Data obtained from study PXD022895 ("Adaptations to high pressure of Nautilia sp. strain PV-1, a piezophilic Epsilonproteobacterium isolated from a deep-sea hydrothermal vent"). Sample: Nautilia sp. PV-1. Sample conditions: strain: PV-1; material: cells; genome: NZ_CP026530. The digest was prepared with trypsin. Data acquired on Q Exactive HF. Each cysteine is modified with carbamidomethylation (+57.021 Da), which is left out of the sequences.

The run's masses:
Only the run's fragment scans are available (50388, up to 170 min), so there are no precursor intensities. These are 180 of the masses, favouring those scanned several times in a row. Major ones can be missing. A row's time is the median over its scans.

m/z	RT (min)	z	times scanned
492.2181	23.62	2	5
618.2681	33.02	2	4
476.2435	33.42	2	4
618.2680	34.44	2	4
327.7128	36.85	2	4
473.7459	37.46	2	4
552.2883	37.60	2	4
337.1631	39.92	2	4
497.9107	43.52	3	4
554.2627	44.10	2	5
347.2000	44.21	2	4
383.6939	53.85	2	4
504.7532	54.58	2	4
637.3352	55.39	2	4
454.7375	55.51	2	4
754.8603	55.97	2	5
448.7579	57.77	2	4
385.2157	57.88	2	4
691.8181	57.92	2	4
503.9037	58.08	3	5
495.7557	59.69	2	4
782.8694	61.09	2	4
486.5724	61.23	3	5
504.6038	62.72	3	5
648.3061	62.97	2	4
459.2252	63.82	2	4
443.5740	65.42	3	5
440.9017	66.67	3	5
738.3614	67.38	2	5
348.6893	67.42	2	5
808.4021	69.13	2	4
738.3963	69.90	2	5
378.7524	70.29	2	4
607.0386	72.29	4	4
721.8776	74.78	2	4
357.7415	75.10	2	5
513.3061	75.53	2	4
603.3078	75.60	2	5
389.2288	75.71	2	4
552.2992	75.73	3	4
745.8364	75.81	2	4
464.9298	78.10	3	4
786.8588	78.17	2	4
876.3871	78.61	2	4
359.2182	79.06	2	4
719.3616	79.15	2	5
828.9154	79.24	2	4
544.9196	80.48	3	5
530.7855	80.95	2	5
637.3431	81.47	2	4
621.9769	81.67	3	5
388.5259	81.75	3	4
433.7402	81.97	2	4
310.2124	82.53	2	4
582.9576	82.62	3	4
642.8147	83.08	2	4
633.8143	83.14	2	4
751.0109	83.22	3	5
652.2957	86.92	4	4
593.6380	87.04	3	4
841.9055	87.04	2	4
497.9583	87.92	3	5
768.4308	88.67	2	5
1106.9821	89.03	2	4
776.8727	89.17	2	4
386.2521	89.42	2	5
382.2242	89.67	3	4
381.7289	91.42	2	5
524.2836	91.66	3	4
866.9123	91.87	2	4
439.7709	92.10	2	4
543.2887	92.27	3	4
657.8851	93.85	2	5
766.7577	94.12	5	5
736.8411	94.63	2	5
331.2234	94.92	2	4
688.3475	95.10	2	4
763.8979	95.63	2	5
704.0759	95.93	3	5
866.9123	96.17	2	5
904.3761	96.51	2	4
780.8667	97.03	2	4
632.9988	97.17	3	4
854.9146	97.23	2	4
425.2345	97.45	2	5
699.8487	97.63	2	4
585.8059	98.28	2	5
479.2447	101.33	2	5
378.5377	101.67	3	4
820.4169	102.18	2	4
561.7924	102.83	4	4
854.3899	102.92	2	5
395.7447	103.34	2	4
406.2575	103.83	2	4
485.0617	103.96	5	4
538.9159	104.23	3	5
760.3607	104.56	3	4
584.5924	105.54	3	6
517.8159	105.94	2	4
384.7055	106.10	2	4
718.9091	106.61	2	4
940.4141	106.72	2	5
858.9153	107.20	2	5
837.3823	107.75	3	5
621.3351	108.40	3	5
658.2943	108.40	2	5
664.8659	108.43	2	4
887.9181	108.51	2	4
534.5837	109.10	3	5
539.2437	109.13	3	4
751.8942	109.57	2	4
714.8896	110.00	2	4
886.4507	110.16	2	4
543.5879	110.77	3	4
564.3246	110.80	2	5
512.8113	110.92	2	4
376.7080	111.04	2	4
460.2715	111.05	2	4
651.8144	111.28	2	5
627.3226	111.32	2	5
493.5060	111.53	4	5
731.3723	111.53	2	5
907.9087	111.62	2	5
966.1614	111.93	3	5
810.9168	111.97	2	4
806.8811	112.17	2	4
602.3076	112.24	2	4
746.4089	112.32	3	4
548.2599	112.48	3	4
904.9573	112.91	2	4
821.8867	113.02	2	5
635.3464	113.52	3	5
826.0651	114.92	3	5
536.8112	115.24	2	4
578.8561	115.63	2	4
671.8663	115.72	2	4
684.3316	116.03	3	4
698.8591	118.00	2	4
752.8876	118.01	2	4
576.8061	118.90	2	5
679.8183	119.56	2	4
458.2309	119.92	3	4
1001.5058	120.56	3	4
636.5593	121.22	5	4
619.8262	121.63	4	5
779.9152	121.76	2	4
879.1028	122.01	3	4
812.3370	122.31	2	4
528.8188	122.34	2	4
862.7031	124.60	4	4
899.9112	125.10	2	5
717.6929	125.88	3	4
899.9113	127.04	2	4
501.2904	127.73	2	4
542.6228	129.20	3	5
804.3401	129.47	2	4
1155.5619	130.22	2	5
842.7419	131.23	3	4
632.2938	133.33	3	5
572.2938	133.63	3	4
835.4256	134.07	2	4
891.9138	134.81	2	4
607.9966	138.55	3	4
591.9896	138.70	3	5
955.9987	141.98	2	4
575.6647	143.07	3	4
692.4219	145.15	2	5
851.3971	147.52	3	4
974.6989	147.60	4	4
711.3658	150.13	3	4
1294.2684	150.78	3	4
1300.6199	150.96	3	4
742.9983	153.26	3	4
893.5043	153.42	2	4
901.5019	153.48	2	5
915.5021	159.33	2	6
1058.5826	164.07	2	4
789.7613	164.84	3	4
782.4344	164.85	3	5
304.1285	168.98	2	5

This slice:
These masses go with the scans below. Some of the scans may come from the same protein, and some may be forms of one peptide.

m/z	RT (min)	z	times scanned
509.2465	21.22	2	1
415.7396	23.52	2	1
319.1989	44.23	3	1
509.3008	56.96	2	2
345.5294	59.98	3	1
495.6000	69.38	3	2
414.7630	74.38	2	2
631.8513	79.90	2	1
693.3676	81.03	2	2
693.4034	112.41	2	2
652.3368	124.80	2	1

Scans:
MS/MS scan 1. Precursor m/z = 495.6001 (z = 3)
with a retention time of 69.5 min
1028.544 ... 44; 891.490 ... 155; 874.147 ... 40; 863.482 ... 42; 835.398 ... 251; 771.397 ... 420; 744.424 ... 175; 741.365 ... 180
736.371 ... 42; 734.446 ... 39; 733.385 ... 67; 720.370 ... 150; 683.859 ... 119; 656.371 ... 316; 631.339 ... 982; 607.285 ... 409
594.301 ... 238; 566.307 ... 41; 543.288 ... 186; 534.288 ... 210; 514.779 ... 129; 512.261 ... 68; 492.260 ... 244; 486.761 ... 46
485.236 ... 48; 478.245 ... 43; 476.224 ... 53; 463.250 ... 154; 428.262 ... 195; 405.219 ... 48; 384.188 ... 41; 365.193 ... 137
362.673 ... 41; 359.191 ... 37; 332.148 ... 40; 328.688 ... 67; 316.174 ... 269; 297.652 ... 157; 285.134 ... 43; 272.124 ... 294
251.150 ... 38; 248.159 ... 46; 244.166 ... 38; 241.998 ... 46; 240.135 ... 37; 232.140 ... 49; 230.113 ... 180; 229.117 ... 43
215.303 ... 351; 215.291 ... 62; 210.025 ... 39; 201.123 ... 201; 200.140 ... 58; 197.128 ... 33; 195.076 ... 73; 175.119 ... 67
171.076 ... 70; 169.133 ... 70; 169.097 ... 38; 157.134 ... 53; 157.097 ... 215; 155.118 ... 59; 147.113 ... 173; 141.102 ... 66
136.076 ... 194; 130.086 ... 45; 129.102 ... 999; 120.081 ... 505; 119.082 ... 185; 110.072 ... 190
Suggested sequence: TQNLHFLPASQTK
How sure: very strong
Peak identities:
| m/z | ion |
|---|---|
| 110.072 | immonium H |
| 120.081 | immonium F |
| 129.102 | y1-18 |
| 130.086 | y1-17 |
| 147.113 | y1 |
| 230.113 | b2 |
| 248.159 | y2 |
| 297.652 | b5^2+ |
| 316.174 | y6^2+ |
| 359.191 | y3-17 |
| 362.673 | b6-17^2+ |
| 365.193 | int(NLH) |
| 384.188 | int(PASQ) |
| 463.250 | y4 |
| 485.236 | int(PASQT) |
| 512.261 | int(NLHF) |
| 514.779 | y9^2+ |
| 534.288 | y5 |
| 566.307 | a5 |
| 594.301 | b5 |
| 631.339 | y6 |
| 683.859 | y12-17^2+ |
| 741.365 | b6 |
| 744.424 | y7 |
| 891.490 | y8 |
| 1028.544 | y9 |

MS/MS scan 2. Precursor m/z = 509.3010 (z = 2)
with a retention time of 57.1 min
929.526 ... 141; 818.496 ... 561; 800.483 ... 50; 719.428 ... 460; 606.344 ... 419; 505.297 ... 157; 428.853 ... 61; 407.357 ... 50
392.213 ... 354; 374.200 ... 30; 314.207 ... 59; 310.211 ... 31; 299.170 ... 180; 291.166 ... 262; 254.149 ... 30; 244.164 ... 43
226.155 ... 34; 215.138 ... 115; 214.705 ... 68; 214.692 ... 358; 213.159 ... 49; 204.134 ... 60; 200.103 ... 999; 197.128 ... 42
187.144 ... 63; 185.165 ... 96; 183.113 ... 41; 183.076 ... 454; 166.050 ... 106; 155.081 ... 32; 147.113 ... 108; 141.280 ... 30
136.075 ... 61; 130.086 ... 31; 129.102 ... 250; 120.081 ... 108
Suggested sequence: AQVITITSGK
How sure: very strong
Peak identities:
| m/z | ion |
|---|---|
| 129.102 | y1-18 |
| 130.086 | y1-17 |
| 147.113 | y1 |
| 183.076 | b2-17 |
| 185.165 | int(VI-28) |
| 187.144 | int(IT-28) |
| 197.128 | int(IT-18) |
| 200.103 | b2 |
| 204.134 | y2 |
| 213.159 | int(VI) |
| 215.138 | int(IT) |
| 291.166 | y3 |
| 299.170 | b3 |
| 314.207 | int(VIT) |
| 374.200 | y4-18 |
| 392.213 | y4 |
| 505.297 | y5 |
| 606.344 | y6 |
| 719.428 | y7 |
| 800.483 | y8-18 |
| 818.496 | y8 |
| 929.526 | y9-17 |

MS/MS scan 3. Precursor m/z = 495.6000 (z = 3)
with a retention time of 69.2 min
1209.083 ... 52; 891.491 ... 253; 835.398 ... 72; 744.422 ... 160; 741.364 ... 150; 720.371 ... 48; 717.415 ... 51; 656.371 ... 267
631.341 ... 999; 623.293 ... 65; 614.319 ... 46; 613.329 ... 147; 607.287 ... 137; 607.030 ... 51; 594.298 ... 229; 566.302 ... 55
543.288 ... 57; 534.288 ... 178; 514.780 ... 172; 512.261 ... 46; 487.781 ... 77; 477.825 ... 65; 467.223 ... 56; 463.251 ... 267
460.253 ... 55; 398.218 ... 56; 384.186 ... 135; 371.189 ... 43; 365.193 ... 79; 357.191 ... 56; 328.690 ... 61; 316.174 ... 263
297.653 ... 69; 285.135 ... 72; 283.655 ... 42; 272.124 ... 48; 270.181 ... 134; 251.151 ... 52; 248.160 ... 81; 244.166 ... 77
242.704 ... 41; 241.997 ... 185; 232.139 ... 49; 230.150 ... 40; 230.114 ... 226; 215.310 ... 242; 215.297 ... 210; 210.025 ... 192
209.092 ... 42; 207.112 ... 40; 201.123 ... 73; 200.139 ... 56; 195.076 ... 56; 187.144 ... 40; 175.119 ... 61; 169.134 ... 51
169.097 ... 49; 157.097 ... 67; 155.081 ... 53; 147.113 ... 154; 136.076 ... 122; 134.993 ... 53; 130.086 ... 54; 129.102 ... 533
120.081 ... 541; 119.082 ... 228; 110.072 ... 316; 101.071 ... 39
Same precursor as scan 1 and at about the same time. The peaks in common include that scan's y2, y4, y5, y6, y6^2+, y7, y8 and y9^2+.
Suggested sequence: TQNLHFLPASQTK
How sure: very strong
Peak identities:
| m/z | ion |
|---|---|
| 101.071 | immonium Q |
| 110.072 | immonium H |
| 120.081 | immonium F |
| 129.102 | y1-18 |
| 130.086 | y1-17 |
| 147.113 | y1 |
| 169.097 | int(PA) |
| 230.114 | b2 |
| 230.150 | y2-18 |
| 248.160 | y2 |
| 251.151 | int(LH) |
| 285.135 | int(HF) |
| 297.653 | b5^2+ |
| 316.174 | y6^2+ |
| 365.193 | int(NLH) |
| 371.189 | b6^2+ |
| 384.186 | int(PASQ) |
| 398.218 | int(LHF) |
| 463.251 | y4 |
| 512.261 | int(NLHF) |
| 514.780 | y9^2+ |
| 534.288 | y5 |
| 566.302 | a5 |
| 594.298 | b5 |
| 613.329 | y6-18 |
| 614.319 | y6-17 |
| 631.341 | y6 |
| 741.364 | b6 |
| 744.422 | y7 |
| 891.491 | y8 |

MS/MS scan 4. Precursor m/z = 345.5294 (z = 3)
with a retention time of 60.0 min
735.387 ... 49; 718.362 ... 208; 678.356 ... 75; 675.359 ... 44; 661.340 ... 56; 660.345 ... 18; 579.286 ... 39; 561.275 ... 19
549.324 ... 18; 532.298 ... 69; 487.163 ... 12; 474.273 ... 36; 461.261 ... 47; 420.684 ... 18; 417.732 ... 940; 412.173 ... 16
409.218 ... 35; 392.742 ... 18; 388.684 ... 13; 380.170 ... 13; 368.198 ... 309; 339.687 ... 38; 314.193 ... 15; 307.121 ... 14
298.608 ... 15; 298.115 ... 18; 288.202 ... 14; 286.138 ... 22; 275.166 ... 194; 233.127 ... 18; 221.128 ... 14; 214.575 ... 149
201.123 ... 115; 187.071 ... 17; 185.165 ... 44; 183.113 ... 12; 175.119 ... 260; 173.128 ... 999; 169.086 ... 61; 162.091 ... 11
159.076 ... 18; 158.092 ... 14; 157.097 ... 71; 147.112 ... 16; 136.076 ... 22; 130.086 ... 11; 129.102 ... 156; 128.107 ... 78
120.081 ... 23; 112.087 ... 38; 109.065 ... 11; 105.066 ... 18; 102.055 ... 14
Suggested sequence: SIVGEAFRR
How sure: very strong
Peak identities:
| m/z | ion |
|---|---|
| 102.055 | immonium E |
| 112.087 | immonium R-17 |
| 120.081 | immonium F |
| 129.102 | int(VG-28) |
| 157.097 | int(VG) |
| 158.092 | y1-17 |
| 159.076 | int(GE-28) |
| 173.128 | a2 |
| 175.119 | y1 |
| 183.113 | b2-18 |
| 187.071 | int(GE) |
| 201.123 | b2 |
| 275.166 | y4^2+ |
| 286.138 | int(VGE) |
| 314.193 | y2-17 |
| 339.687 | y5^2+ |
| 368.198 | y6^2+ |
| 409.218 | y7-17^2+ |
| 417.732 | y7^2+ |
| 461.261 | y3-17 |
| 474.273 | y8^2+ |
| 532.298 | y4-17 |
| 549.324 | y4 |
| 661.340 | y5-17 |
| 718.362 | y6-17 |
| 735.387 | y6 |

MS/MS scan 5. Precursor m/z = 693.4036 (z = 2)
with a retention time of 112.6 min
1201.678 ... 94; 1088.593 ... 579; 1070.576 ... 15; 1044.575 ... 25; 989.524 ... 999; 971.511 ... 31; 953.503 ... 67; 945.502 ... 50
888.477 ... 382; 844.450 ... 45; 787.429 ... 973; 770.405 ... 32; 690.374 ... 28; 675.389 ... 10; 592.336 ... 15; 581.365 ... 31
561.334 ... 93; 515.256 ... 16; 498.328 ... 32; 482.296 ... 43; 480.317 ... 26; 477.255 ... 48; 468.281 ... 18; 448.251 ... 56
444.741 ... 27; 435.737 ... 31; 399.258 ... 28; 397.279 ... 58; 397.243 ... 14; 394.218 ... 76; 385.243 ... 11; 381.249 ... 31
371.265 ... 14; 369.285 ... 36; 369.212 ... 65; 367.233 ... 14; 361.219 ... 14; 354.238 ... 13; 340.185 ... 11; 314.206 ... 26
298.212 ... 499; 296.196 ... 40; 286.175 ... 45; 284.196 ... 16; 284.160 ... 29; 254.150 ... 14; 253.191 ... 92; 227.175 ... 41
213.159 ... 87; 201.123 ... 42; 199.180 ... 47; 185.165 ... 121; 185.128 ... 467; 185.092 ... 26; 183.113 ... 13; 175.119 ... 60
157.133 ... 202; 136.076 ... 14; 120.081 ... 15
Suggested sequence: ALIVTTPEISSVR
How sure: very strong
Peak identities:
| m/z | ion |
|---|---|
| 157.133 | a2 |
| 175.119 | y1 |
| 183.113 | int(VT-18) |
| 185.128 | b2 |
| 185.165 | int(IV-28) |
| 199.180 | int(LI-28) |
| 201.123 | int(VT) |
| 213.159 | int(IV) |
| 227.175 | int(LI) |
| 296.196 | int(IVT-18) |
| 298.212 | b3 |
| 314.206 | int(IVT) |
| 340.185 | int(PEI) |
| 361.219 | y3 |
| 369.285 | a4 |
| 394.218 | y7^2+ |
| 397.279 | b4 |
| 435.737 | y8-18^2+ |
| 444.741 | y8^2+ |
| 448.251 | y4 |
| 480.317 | b5-18 |
| 498.328 | b5 |
| 561.334 | y5 |
| 581.365 | b6-18 |
| 592.336 | y11-18^2+ |
| 690.374 | y6 |
| 770.405 | y7-17 |
| 787.429 | y7 |
| 888.477 | y8 |
| 971.511 | y9-18 |
| 989.524 | y9 |
| 1070.576 | y10-18 |
| 1088.593 | y10 |
| 1201.678 | y11 |

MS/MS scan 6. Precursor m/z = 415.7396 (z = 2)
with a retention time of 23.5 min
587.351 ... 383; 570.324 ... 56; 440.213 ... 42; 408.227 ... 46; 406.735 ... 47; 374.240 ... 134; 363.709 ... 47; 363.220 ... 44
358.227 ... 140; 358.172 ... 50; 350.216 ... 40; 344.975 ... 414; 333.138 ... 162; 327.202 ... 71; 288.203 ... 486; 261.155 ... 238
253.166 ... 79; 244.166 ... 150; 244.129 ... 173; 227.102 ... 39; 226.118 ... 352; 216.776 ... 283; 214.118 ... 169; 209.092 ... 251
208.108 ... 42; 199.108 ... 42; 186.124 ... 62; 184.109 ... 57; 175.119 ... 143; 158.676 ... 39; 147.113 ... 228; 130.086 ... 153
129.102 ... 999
Suggested sequence: DKNVLNK
How sure: strong
Peak identities:
| m/z | ion |
|---|---|
| 129.102 | y1-18 |
| 130.086 | y1-17 |
| 147.113 | y1 |
| 226.118 | b2-18 |
| 227.102 | b2-17 |
| 244.129 | b2 |
| 261.155 | y2 |
| 327.202 | int(NVL) |
| 358.172 | b3 |
| 358.227 | y6^2+ |
| 374.240 | y3 |
| 406.735 | precursor-18^2+ |
| 440.213 | b4-17 |
| 570.324 | b5 |
| 587.351 | y5 |

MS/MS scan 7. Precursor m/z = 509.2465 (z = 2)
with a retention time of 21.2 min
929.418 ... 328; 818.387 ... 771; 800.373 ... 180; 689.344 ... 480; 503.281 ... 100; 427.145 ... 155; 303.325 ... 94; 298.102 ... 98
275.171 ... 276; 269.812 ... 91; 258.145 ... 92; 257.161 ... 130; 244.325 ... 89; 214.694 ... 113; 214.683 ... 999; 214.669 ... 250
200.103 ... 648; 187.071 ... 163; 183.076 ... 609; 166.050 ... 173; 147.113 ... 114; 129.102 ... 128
Suggested sequence: AQEGEEVQK
How sure: very strong
Peak identities:
| m/z | ion |
|---|---|
| 129.102 | y1-18 |
| 147.113 | y1 |
| 183.076 | b2-17 |
| 187.071 | int(EG) |
| 200.103 | b2 |
| 257.161 | y2-18 |
| 258.145 | y2-17 |
| 275.171 | y2 |
| 503.281 | y4 |
| 689.344 | y6 |
| 800.373 | y7-18 |
| 818.387 | y7 |
| 929.418 | y8-17 |

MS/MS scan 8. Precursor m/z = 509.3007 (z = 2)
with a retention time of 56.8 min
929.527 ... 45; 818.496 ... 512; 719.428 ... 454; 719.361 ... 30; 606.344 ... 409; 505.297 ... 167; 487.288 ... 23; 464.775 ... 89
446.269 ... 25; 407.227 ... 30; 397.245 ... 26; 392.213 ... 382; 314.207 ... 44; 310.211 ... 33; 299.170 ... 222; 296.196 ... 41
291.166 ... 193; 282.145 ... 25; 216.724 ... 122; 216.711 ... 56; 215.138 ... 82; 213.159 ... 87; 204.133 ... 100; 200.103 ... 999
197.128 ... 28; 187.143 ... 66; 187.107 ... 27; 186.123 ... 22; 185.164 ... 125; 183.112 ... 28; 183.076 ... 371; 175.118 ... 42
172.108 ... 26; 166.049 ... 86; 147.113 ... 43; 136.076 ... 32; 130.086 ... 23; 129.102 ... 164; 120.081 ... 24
The same precursor as scan 2 and at about the same time. Recurring here: scan 2's y1, y2, y3, y4, y5, y6, y7 and y8.
Suggested sequence: AQVITITSGK
How sure: very strong
Peak identities:
| m/z | ion |
|---|---|
| 129.102 | y1-18 |
| 130.086 | y1-17 |
| 147.113 | y1 |
| 172.108 | a2 |
| 183.076 | b2-17 |
| 185.164 | int(VI-28) |
| 186.123 | y2-18 |
| 187.107 | y2-17 |
| 187.143 | int(IT-28) |
| 197.128 | int(IT-18) |
| 200.103 | b2 |
| 204.133 | y2 |
| 213.159 | int(VI) |
| 215.138 | int(IT) |
| 282.145 | b3-17 |
| 291.166 | y3 |
| 296.196 | int(VIT-18) |
| 299.170 | b3 |
| 314.207 | int(VIT) |
| 392.213 | y4 |
| 464.775 | y9-18^2+ |
| 487.288 | y5-18 |
| 505.297 | y5 |
| 606.344 | y6 |
| 719.428 | y7 |
| 818.496 | y8 |
| 929.527 | y9-17 |

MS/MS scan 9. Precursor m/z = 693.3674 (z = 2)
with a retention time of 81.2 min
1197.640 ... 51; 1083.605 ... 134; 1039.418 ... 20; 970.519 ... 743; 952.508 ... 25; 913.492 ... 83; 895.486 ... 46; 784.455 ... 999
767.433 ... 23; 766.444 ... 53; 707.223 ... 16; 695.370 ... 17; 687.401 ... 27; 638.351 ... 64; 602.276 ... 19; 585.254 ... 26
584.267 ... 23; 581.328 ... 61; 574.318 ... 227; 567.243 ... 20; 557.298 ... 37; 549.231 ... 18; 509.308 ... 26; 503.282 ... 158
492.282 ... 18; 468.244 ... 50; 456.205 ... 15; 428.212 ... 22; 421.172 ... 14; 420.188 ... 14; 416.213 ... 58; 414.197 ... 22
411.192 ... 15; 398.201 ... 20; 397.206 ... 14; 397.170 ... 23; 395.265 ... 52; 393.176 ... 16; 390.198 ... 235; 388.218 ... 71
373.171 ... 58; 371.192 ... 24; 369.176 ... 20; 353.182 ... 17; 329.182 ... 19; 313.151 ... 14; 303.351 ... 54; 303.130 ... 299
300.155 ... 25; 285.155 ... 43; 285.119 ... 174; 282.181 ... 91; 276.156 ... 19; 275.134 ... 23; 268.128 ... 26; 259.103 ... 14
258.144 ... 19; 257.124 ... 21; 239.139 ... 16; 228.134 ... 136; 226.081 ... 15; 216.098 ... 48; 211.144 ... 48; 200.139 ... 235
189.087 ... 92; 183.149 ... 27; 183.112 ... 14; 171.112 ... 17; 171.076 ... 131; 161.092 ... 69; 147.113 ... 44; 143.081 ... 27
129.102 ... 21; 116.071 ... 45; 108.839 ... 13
Suggested sequence: STNLGEPIALNEK
How sure: very strong
Peak identities:
| m/z | ion |
|---|---|
| 129.102 | y1-18 |
| 147.113 | y1 |
| 161.092 | a2 |
| 171.076 | b2-18 |
| 171.112 | int(LG) |
| 183.149 | int(PI-28) |
| 189.087 | b2 |
| 200.139 | int(NL-28) |
| 211.144 | int(PI) |
| 216.098 | int(TN) |
| 228.134 | int(NL) |
| 258.144 | y2-18 |
| 275.134 | a3 |
| 276.156 | y2 |
| 282.181 | int(PIA) |
| 285.119 | b3-18 |
| 285.155 | int(NLG) |
| 300.155 | int(LGE) |
| 303.130 | b3 |
| 329.182 | int(TNL) |
| 373.171 | y3-17 |
| 388.218 | a4 |
| 390.198 | y3 |
| 395.265 | int(PIAL) |
| 397.206 | int(LGEP) |
| 398.201 | b4-18 |
| 414.197 | int(NLGE) |
| 416.213 | b4 |
| 428.212 | int(ALNE) |
| 456.205 | b5-17 |
| 503.282 | y4 |
| 509.308 | int(PIALN) |
| 557.298 | y5-17 |
| 574.318 | y5 |
| 584.267 | b6-18 |
| 585.254 | b6-17 |
| 602.276 | b6 |
| 638.351 | int(PIALNE) |
| 687.401 | y6 |
| 766.444 | y7-18 |
| 767.433 | y7-17 |
| 784.455 | y7 |
| 895.486 | y8-18 |
| 913.492 | y8 |
| 952.508 | y9-18 |
| 970.519 | y9 |
| 1083.605 | y10 |
| 1197.640 | y11 |

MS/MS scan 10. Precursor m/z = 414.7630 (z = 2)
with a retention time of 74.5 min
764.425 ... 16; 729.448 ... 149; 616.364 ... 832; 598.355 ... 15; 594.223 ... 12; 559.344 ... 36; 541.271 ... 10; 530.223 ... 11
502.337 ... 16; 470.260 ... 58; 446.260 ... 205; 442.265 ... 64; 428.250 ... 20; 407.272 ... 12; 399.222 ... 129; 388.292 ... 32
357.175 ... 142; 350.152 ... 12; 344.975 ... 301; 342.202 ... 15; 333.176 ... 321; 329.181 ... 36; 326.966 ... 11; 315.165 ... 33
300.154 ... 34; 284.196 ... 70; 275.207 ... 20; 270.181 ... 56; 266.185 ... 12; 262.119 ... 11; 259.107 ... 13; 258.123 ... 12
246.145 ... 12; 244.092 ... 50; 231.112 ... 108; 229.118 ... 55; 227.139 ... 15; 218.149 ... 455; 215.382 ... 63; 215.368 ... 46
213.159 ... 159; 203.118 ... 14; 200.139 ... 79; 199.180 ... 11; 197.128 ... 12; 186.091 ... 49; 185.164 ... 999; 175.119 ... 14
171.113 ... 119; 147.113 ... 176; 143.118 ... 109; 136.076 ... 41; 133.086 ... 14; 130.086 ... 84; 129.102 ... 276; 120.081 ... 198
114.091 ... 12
Suggested sequence: VIGIIDAK
How sure: very strong
Peak identities:
| m/z | ion |
|---|---|
| 129.102 | y1-18 |
| 130.086 | y1-17 |
| 143.118 | int(IG-28) |
| 147.113 | y1 |
| 171.113 | int(IG) |
| 185.164 | a2 |
| 200.139 | y2-18 |
| 213.159 | b2 |
| 218.149 | y2 |
| 229.118 | int(ID) |
| 270.181 | b3 |
| 284.196 | int(IGI) |
| 300.154 | int(IDA) |
| 315.165 | y3-18 |
| 333.176 | y3 |
| 342.202 | int(IID) |
| 399.222 | int(GIID) |
| 428.250 | y4-18 |
| 446.260 | y4 |
| 559.344 | y5 |
| 598.355 | y6-18 |
| 616.364 | y6 |
| 729.448 | y7 |

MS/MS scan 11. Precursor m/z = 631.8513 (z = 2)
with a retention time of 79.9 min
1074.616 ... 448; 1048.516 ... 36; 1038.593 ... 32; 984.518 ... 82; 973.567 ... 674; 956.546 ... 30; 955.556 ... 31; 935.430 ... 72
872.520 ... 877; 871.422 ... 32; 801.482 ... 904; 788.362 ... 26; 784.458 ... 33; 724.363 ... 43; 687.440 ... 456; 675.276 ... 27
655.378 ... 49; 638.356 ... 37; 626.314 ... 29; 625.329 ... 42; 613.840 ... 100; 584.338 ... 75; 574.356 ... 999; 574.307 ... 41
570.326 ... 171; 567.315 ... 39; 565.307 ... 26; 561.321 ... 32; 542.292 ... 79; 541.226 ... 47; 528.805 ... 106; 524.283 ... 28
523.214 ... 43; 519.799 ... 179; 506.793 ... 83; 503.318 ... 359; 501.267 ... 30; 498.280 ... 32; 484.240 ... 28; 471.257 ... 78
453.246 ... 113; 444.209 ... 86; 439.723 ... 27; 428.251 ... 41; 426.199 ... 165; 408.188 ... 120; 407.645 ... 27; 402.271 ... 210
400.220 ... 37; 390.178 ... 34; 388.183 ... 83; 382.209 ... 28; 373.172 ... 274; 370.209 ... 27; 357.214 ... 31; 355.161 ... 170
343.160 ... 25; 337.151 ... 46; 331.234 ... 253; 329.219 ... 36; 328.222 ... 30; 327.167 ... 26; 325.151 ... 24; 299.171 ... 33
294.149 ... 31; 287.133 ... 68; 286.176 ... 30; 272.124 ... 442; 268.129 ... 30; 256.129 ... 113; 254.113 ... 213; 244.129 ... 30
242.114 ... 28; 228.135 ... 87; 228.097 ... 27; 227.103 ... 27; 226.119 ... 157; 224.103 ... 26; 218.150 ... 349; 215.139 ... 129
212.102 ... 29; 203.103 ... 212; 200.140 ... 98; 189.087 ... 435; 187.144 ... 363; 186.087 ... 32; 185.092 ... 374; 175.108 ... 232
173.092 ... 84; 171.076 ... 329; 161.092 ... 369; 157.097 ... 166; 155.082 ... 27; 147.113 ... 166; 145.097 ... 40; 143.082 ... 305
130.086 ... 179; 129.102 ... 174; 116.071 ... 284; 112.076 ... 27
Suggested sequence: STTTANIATALAK
How sure: very strong
Peak identities:
| m/z | ion |
|---|---|
| 129.102 | y1-18 |
| 130.086 | y1-17 |
| 145.097 | int(TA-28) |
| 147.113 | y1 |
| 155.082 | int(TA-18) |
| 161.092 | a2 |
| 171.076 | b2-18 |
| 173.092 | int(TA) |
| 175.108 | int(TT-28) |
| 185.092 | int(TT-18) |
| 186.087 | int(AN) |
| 189.087 | b2 |
| 200.140 | y2-18 |
| 203.103 | int(TT) |
| 218.150 | y2 |
| 226.119 | int(ATA-18) |
| 228.135 | int(NI) |
| 244.129 | int(ATA) |
| 272.124 | b3-18 |
| 286.176 | int(IAT) |
| 287.133 | int(TAN) |
| 299.171 | int(ANI) |
| 331.234 | y3 |
| 357.214 | int(IATA) |
| 370.209 | int(ANIA) |
| 373.172 | b4-18 |
| 388.183 | int(TTAN) |
| 400.220 | int(TANI) |
| 402.271 | y4 |
| 428.251 | y9-17^2+ |
| 444.209 | b5-18 |
| 503.318 | y5 |
| 528.805 | y11-18^2+ |
| 574.356 | y6 |
| 687.440 | y7 |
| 784.458 | y8-17 |
| 801.482 | y8 |
| 872.520 | y9 |
| 955.556 | y10-18 |
| 956.546 | y10-17 |
| 973.567 | y10 |
| 1074.616 | y11 |

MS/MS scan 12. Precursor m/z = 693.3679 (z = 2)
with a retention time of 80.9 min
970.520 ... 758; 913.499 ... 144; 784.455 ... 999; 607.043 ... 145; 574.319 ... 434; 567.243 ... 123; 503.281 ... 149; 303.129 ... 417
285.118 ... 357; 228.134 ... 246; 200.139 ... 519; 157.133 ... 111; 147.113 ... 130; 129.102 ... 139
The same precursor as scan 9 and at about the same time. Shared peaks include scan 9's b3, y1, y4, y5, y7, y8 and y9.
Suggested sequence: STNLGEPIALNEK
How sure: very strong
Peak identities:
| m/z | ion |
|---|---|
| 129.102 | y1-18 |
| 147.113 | y1 |
| 200.139 | int(NL-28) |
| 228.134 | int(NL) |
| 285.118 | b3-18 |
| 303.129 | b3 |
| 503.281 | y4 |
| 574.319 | y5 |
| 784.455 | y7 |
| 913.499 | y8 |
| 970.520 | y9 |

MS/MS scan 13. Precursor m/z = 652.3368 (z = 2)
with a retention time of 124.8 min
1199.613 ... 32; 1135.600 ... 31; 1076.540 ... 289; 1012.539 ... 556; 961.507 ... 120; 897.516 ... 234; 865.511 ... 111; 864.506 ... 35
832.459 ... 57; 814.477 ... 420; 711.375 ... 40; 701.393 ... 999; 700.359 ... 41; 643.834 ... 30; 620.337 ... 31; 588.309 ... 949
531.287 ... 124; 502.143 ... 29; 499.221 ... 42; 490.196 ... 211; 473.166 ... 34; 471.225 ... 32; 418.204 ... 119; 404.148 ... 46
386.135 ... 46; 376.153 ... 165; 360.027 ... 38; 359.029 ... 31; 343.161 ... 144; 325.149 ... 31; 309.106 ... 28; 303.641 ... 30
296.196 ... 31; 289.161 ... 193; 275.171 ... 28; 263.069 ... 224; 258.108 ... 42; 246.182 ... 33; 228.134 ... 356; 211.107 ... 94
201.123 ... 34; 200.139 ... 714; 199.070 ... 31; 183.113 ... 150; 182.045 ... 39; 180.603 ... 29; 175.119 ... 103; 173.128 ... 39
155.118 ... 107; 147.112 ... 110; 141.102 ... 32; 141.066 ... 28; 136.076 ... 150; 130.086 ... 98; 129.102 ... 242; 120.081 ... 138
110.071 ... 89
Suggested sequence: NLDM(+15.99)ILGLENR
How sure: very strong
Peak identities:
| m/z | ion |
|---|---|
| 175.119 | y1 |
| 200.139 | a2 |
| 211.107 | b2-17 |
| 228.134 | b2 |
| 263.069 | int(DM(+15.99)) |
| 289.161 | y2 |
| 325.149 | b3-18 |
| 343.161 | b3 |
| 376.153 | int(LDM(+15.99)) |
| 418.204 | y3 |
| 473.166 | b4-17 |
| 490.196 | b4 |
| 531.287 | y4 |
| 588.309 | y5 |
| 620.337 | precursor-64^2+ |
| 701.393 | y6 |
| 814.477 | y7 |
| 897.516 | y8-64 |
| 961.507 | y8 |
| 1012.539 | y9-64 |
| 1076.540 | y9 |

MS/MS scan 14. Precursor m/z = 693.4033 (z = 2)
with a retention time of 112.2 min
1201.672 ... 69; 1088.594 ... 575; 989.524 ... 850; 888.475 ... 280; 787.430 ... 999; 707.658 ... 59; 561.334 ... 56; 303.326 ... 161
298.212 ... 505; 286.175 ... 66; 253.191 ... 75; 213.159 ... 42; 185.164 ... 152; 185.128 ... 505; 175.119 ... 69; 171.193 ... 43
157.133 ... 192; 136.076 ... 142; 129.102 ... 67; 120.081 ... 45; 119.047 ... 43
The same precursor as scan 5 and at about the same time. Recurring here: scan 5's b3, y1, y5, y7, y8, y9, y10 and y11.
Suggested sequence: ALIVTTPEISSVR
How sure: very strong
Peak identities:
| m/z | ion |
|---|---|
| 157.133 | a2 |
| 175.119 | y1 |
| 185.128 | b2 |
| 185.164 | int(IV-28) |
| 213.159 | int(IV) |
| 298.212 | b3 |
| 561.334 | y5 |
| 787.430 | y7 |
| 888.475 | y8 |
| 989.524 | y9 |
| 1088.594 | y10 |
| 1201.672 | y11 |

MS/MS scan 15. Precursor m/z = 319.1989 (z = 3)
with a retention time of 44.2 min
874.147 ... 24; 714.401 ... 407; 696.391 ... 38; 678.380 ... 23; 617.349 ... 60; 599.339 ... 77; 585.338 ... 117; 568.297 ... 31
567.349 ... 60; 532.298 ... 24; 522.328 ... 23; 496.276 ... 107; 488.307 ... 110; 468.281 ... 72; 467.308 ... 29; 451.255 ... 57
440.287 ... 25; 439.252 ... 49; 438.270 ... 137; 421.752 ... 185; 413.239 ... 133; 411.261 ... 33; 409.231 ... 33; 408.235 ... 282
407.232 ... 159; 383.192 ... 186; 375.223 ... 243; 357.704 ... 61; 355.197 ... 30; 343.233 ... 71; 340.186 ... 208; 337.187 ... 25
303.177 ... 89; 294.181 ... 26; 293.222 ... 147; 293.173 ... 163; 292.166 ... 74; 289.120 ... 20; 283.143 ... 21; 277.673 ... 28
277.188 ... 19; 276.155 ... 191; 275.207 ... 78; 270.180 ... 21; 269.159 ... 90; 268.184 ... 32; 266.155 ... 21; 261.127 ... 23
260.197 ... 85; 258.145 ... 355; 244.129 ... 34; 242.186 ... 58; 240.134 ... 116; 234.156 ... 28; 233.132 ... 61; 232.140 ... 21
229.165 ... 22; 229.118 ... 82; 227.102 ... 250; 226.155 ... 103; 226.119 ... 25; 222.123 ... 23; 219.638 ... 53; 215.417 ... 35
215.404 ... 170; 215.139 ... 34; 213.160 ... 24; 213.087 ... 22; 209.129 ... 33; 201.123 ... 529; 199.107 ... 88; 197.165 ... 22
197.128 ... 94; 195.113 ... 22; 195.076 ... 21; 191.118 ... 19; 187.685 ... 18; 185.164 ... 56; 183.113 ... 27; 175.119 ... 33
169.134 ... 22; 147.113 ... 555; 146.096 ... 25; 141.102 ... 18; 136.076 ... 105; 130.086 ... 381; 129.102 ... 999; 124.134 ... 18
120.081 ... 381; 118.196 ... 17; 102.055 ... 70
Suggested sequence: IKPELVEK
How sure: very strong
Peak identities:
| m/z | ion |
|---|---|
| 102.055 | immonium E |
| 129.102 | y1-18 |
| 130.086 | y1-17 |
| 147.113 | y1 |
| 242.186 | b2 |
| 258.145 | y2-18 |
| 276.155 | y2 |
| 337.187 | int(KPE-18) |
| 340.186 | int(PEL) |
| 355.197 | int(KPE) |
| 357.704 | y6^2+ |
| 375.223 | y3 |
| 413.239 | y7-17^2+ |
| 421.752 | y7^2+ |
| 439.252 | int(PELV) |
| 440.287 | a4 |
| 451.255 | b4-17 |
| 468.281 | b4 |
| 488.307 | y4 |
| 568.297 | int(PELVE) |
| 599.339 | y5-18 |
| 617.349 | y5 |
| 696.391 | y6-18 |
| 714.401 | y6 |

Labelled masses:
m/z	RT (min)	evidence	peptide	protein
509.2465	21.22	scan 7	AQEGEEVQK	minD
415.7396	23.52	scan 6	DKNVLNK	minD
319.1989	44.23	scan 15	IKPELVEK	minD
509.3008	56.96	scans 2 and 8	AQVITITSGK	minD
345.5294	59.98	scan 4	SIVGEAFRR	minD
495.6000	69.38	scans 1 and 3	TQNLHFLPASQTK	minD
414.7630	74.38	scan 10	VIGIIDAK	minD
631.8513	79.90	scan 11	STTTANIATALAK	minD
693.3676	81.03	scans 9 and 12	STNLGEPIALNEK	minD
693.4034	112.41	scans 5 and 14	ALIVTTPEISSVR	minD
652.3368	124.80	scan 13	NLDM(+15.99)ILGLENR	minD

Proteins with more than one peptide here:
- Scans 1, 2, 3, 4, 5, 6, 7, 8, 9, 10, 11, 12, 13, 14 and 15: 11 peptides of Septum site-determining protein MinD (minD, B9LA89, Nautilia profundicola). These scans cover residues 2-11, 17-29, 45-55, 80-99, 138-150, 155-162, 166-174, 181-188 and 218-239 of its 269 residues.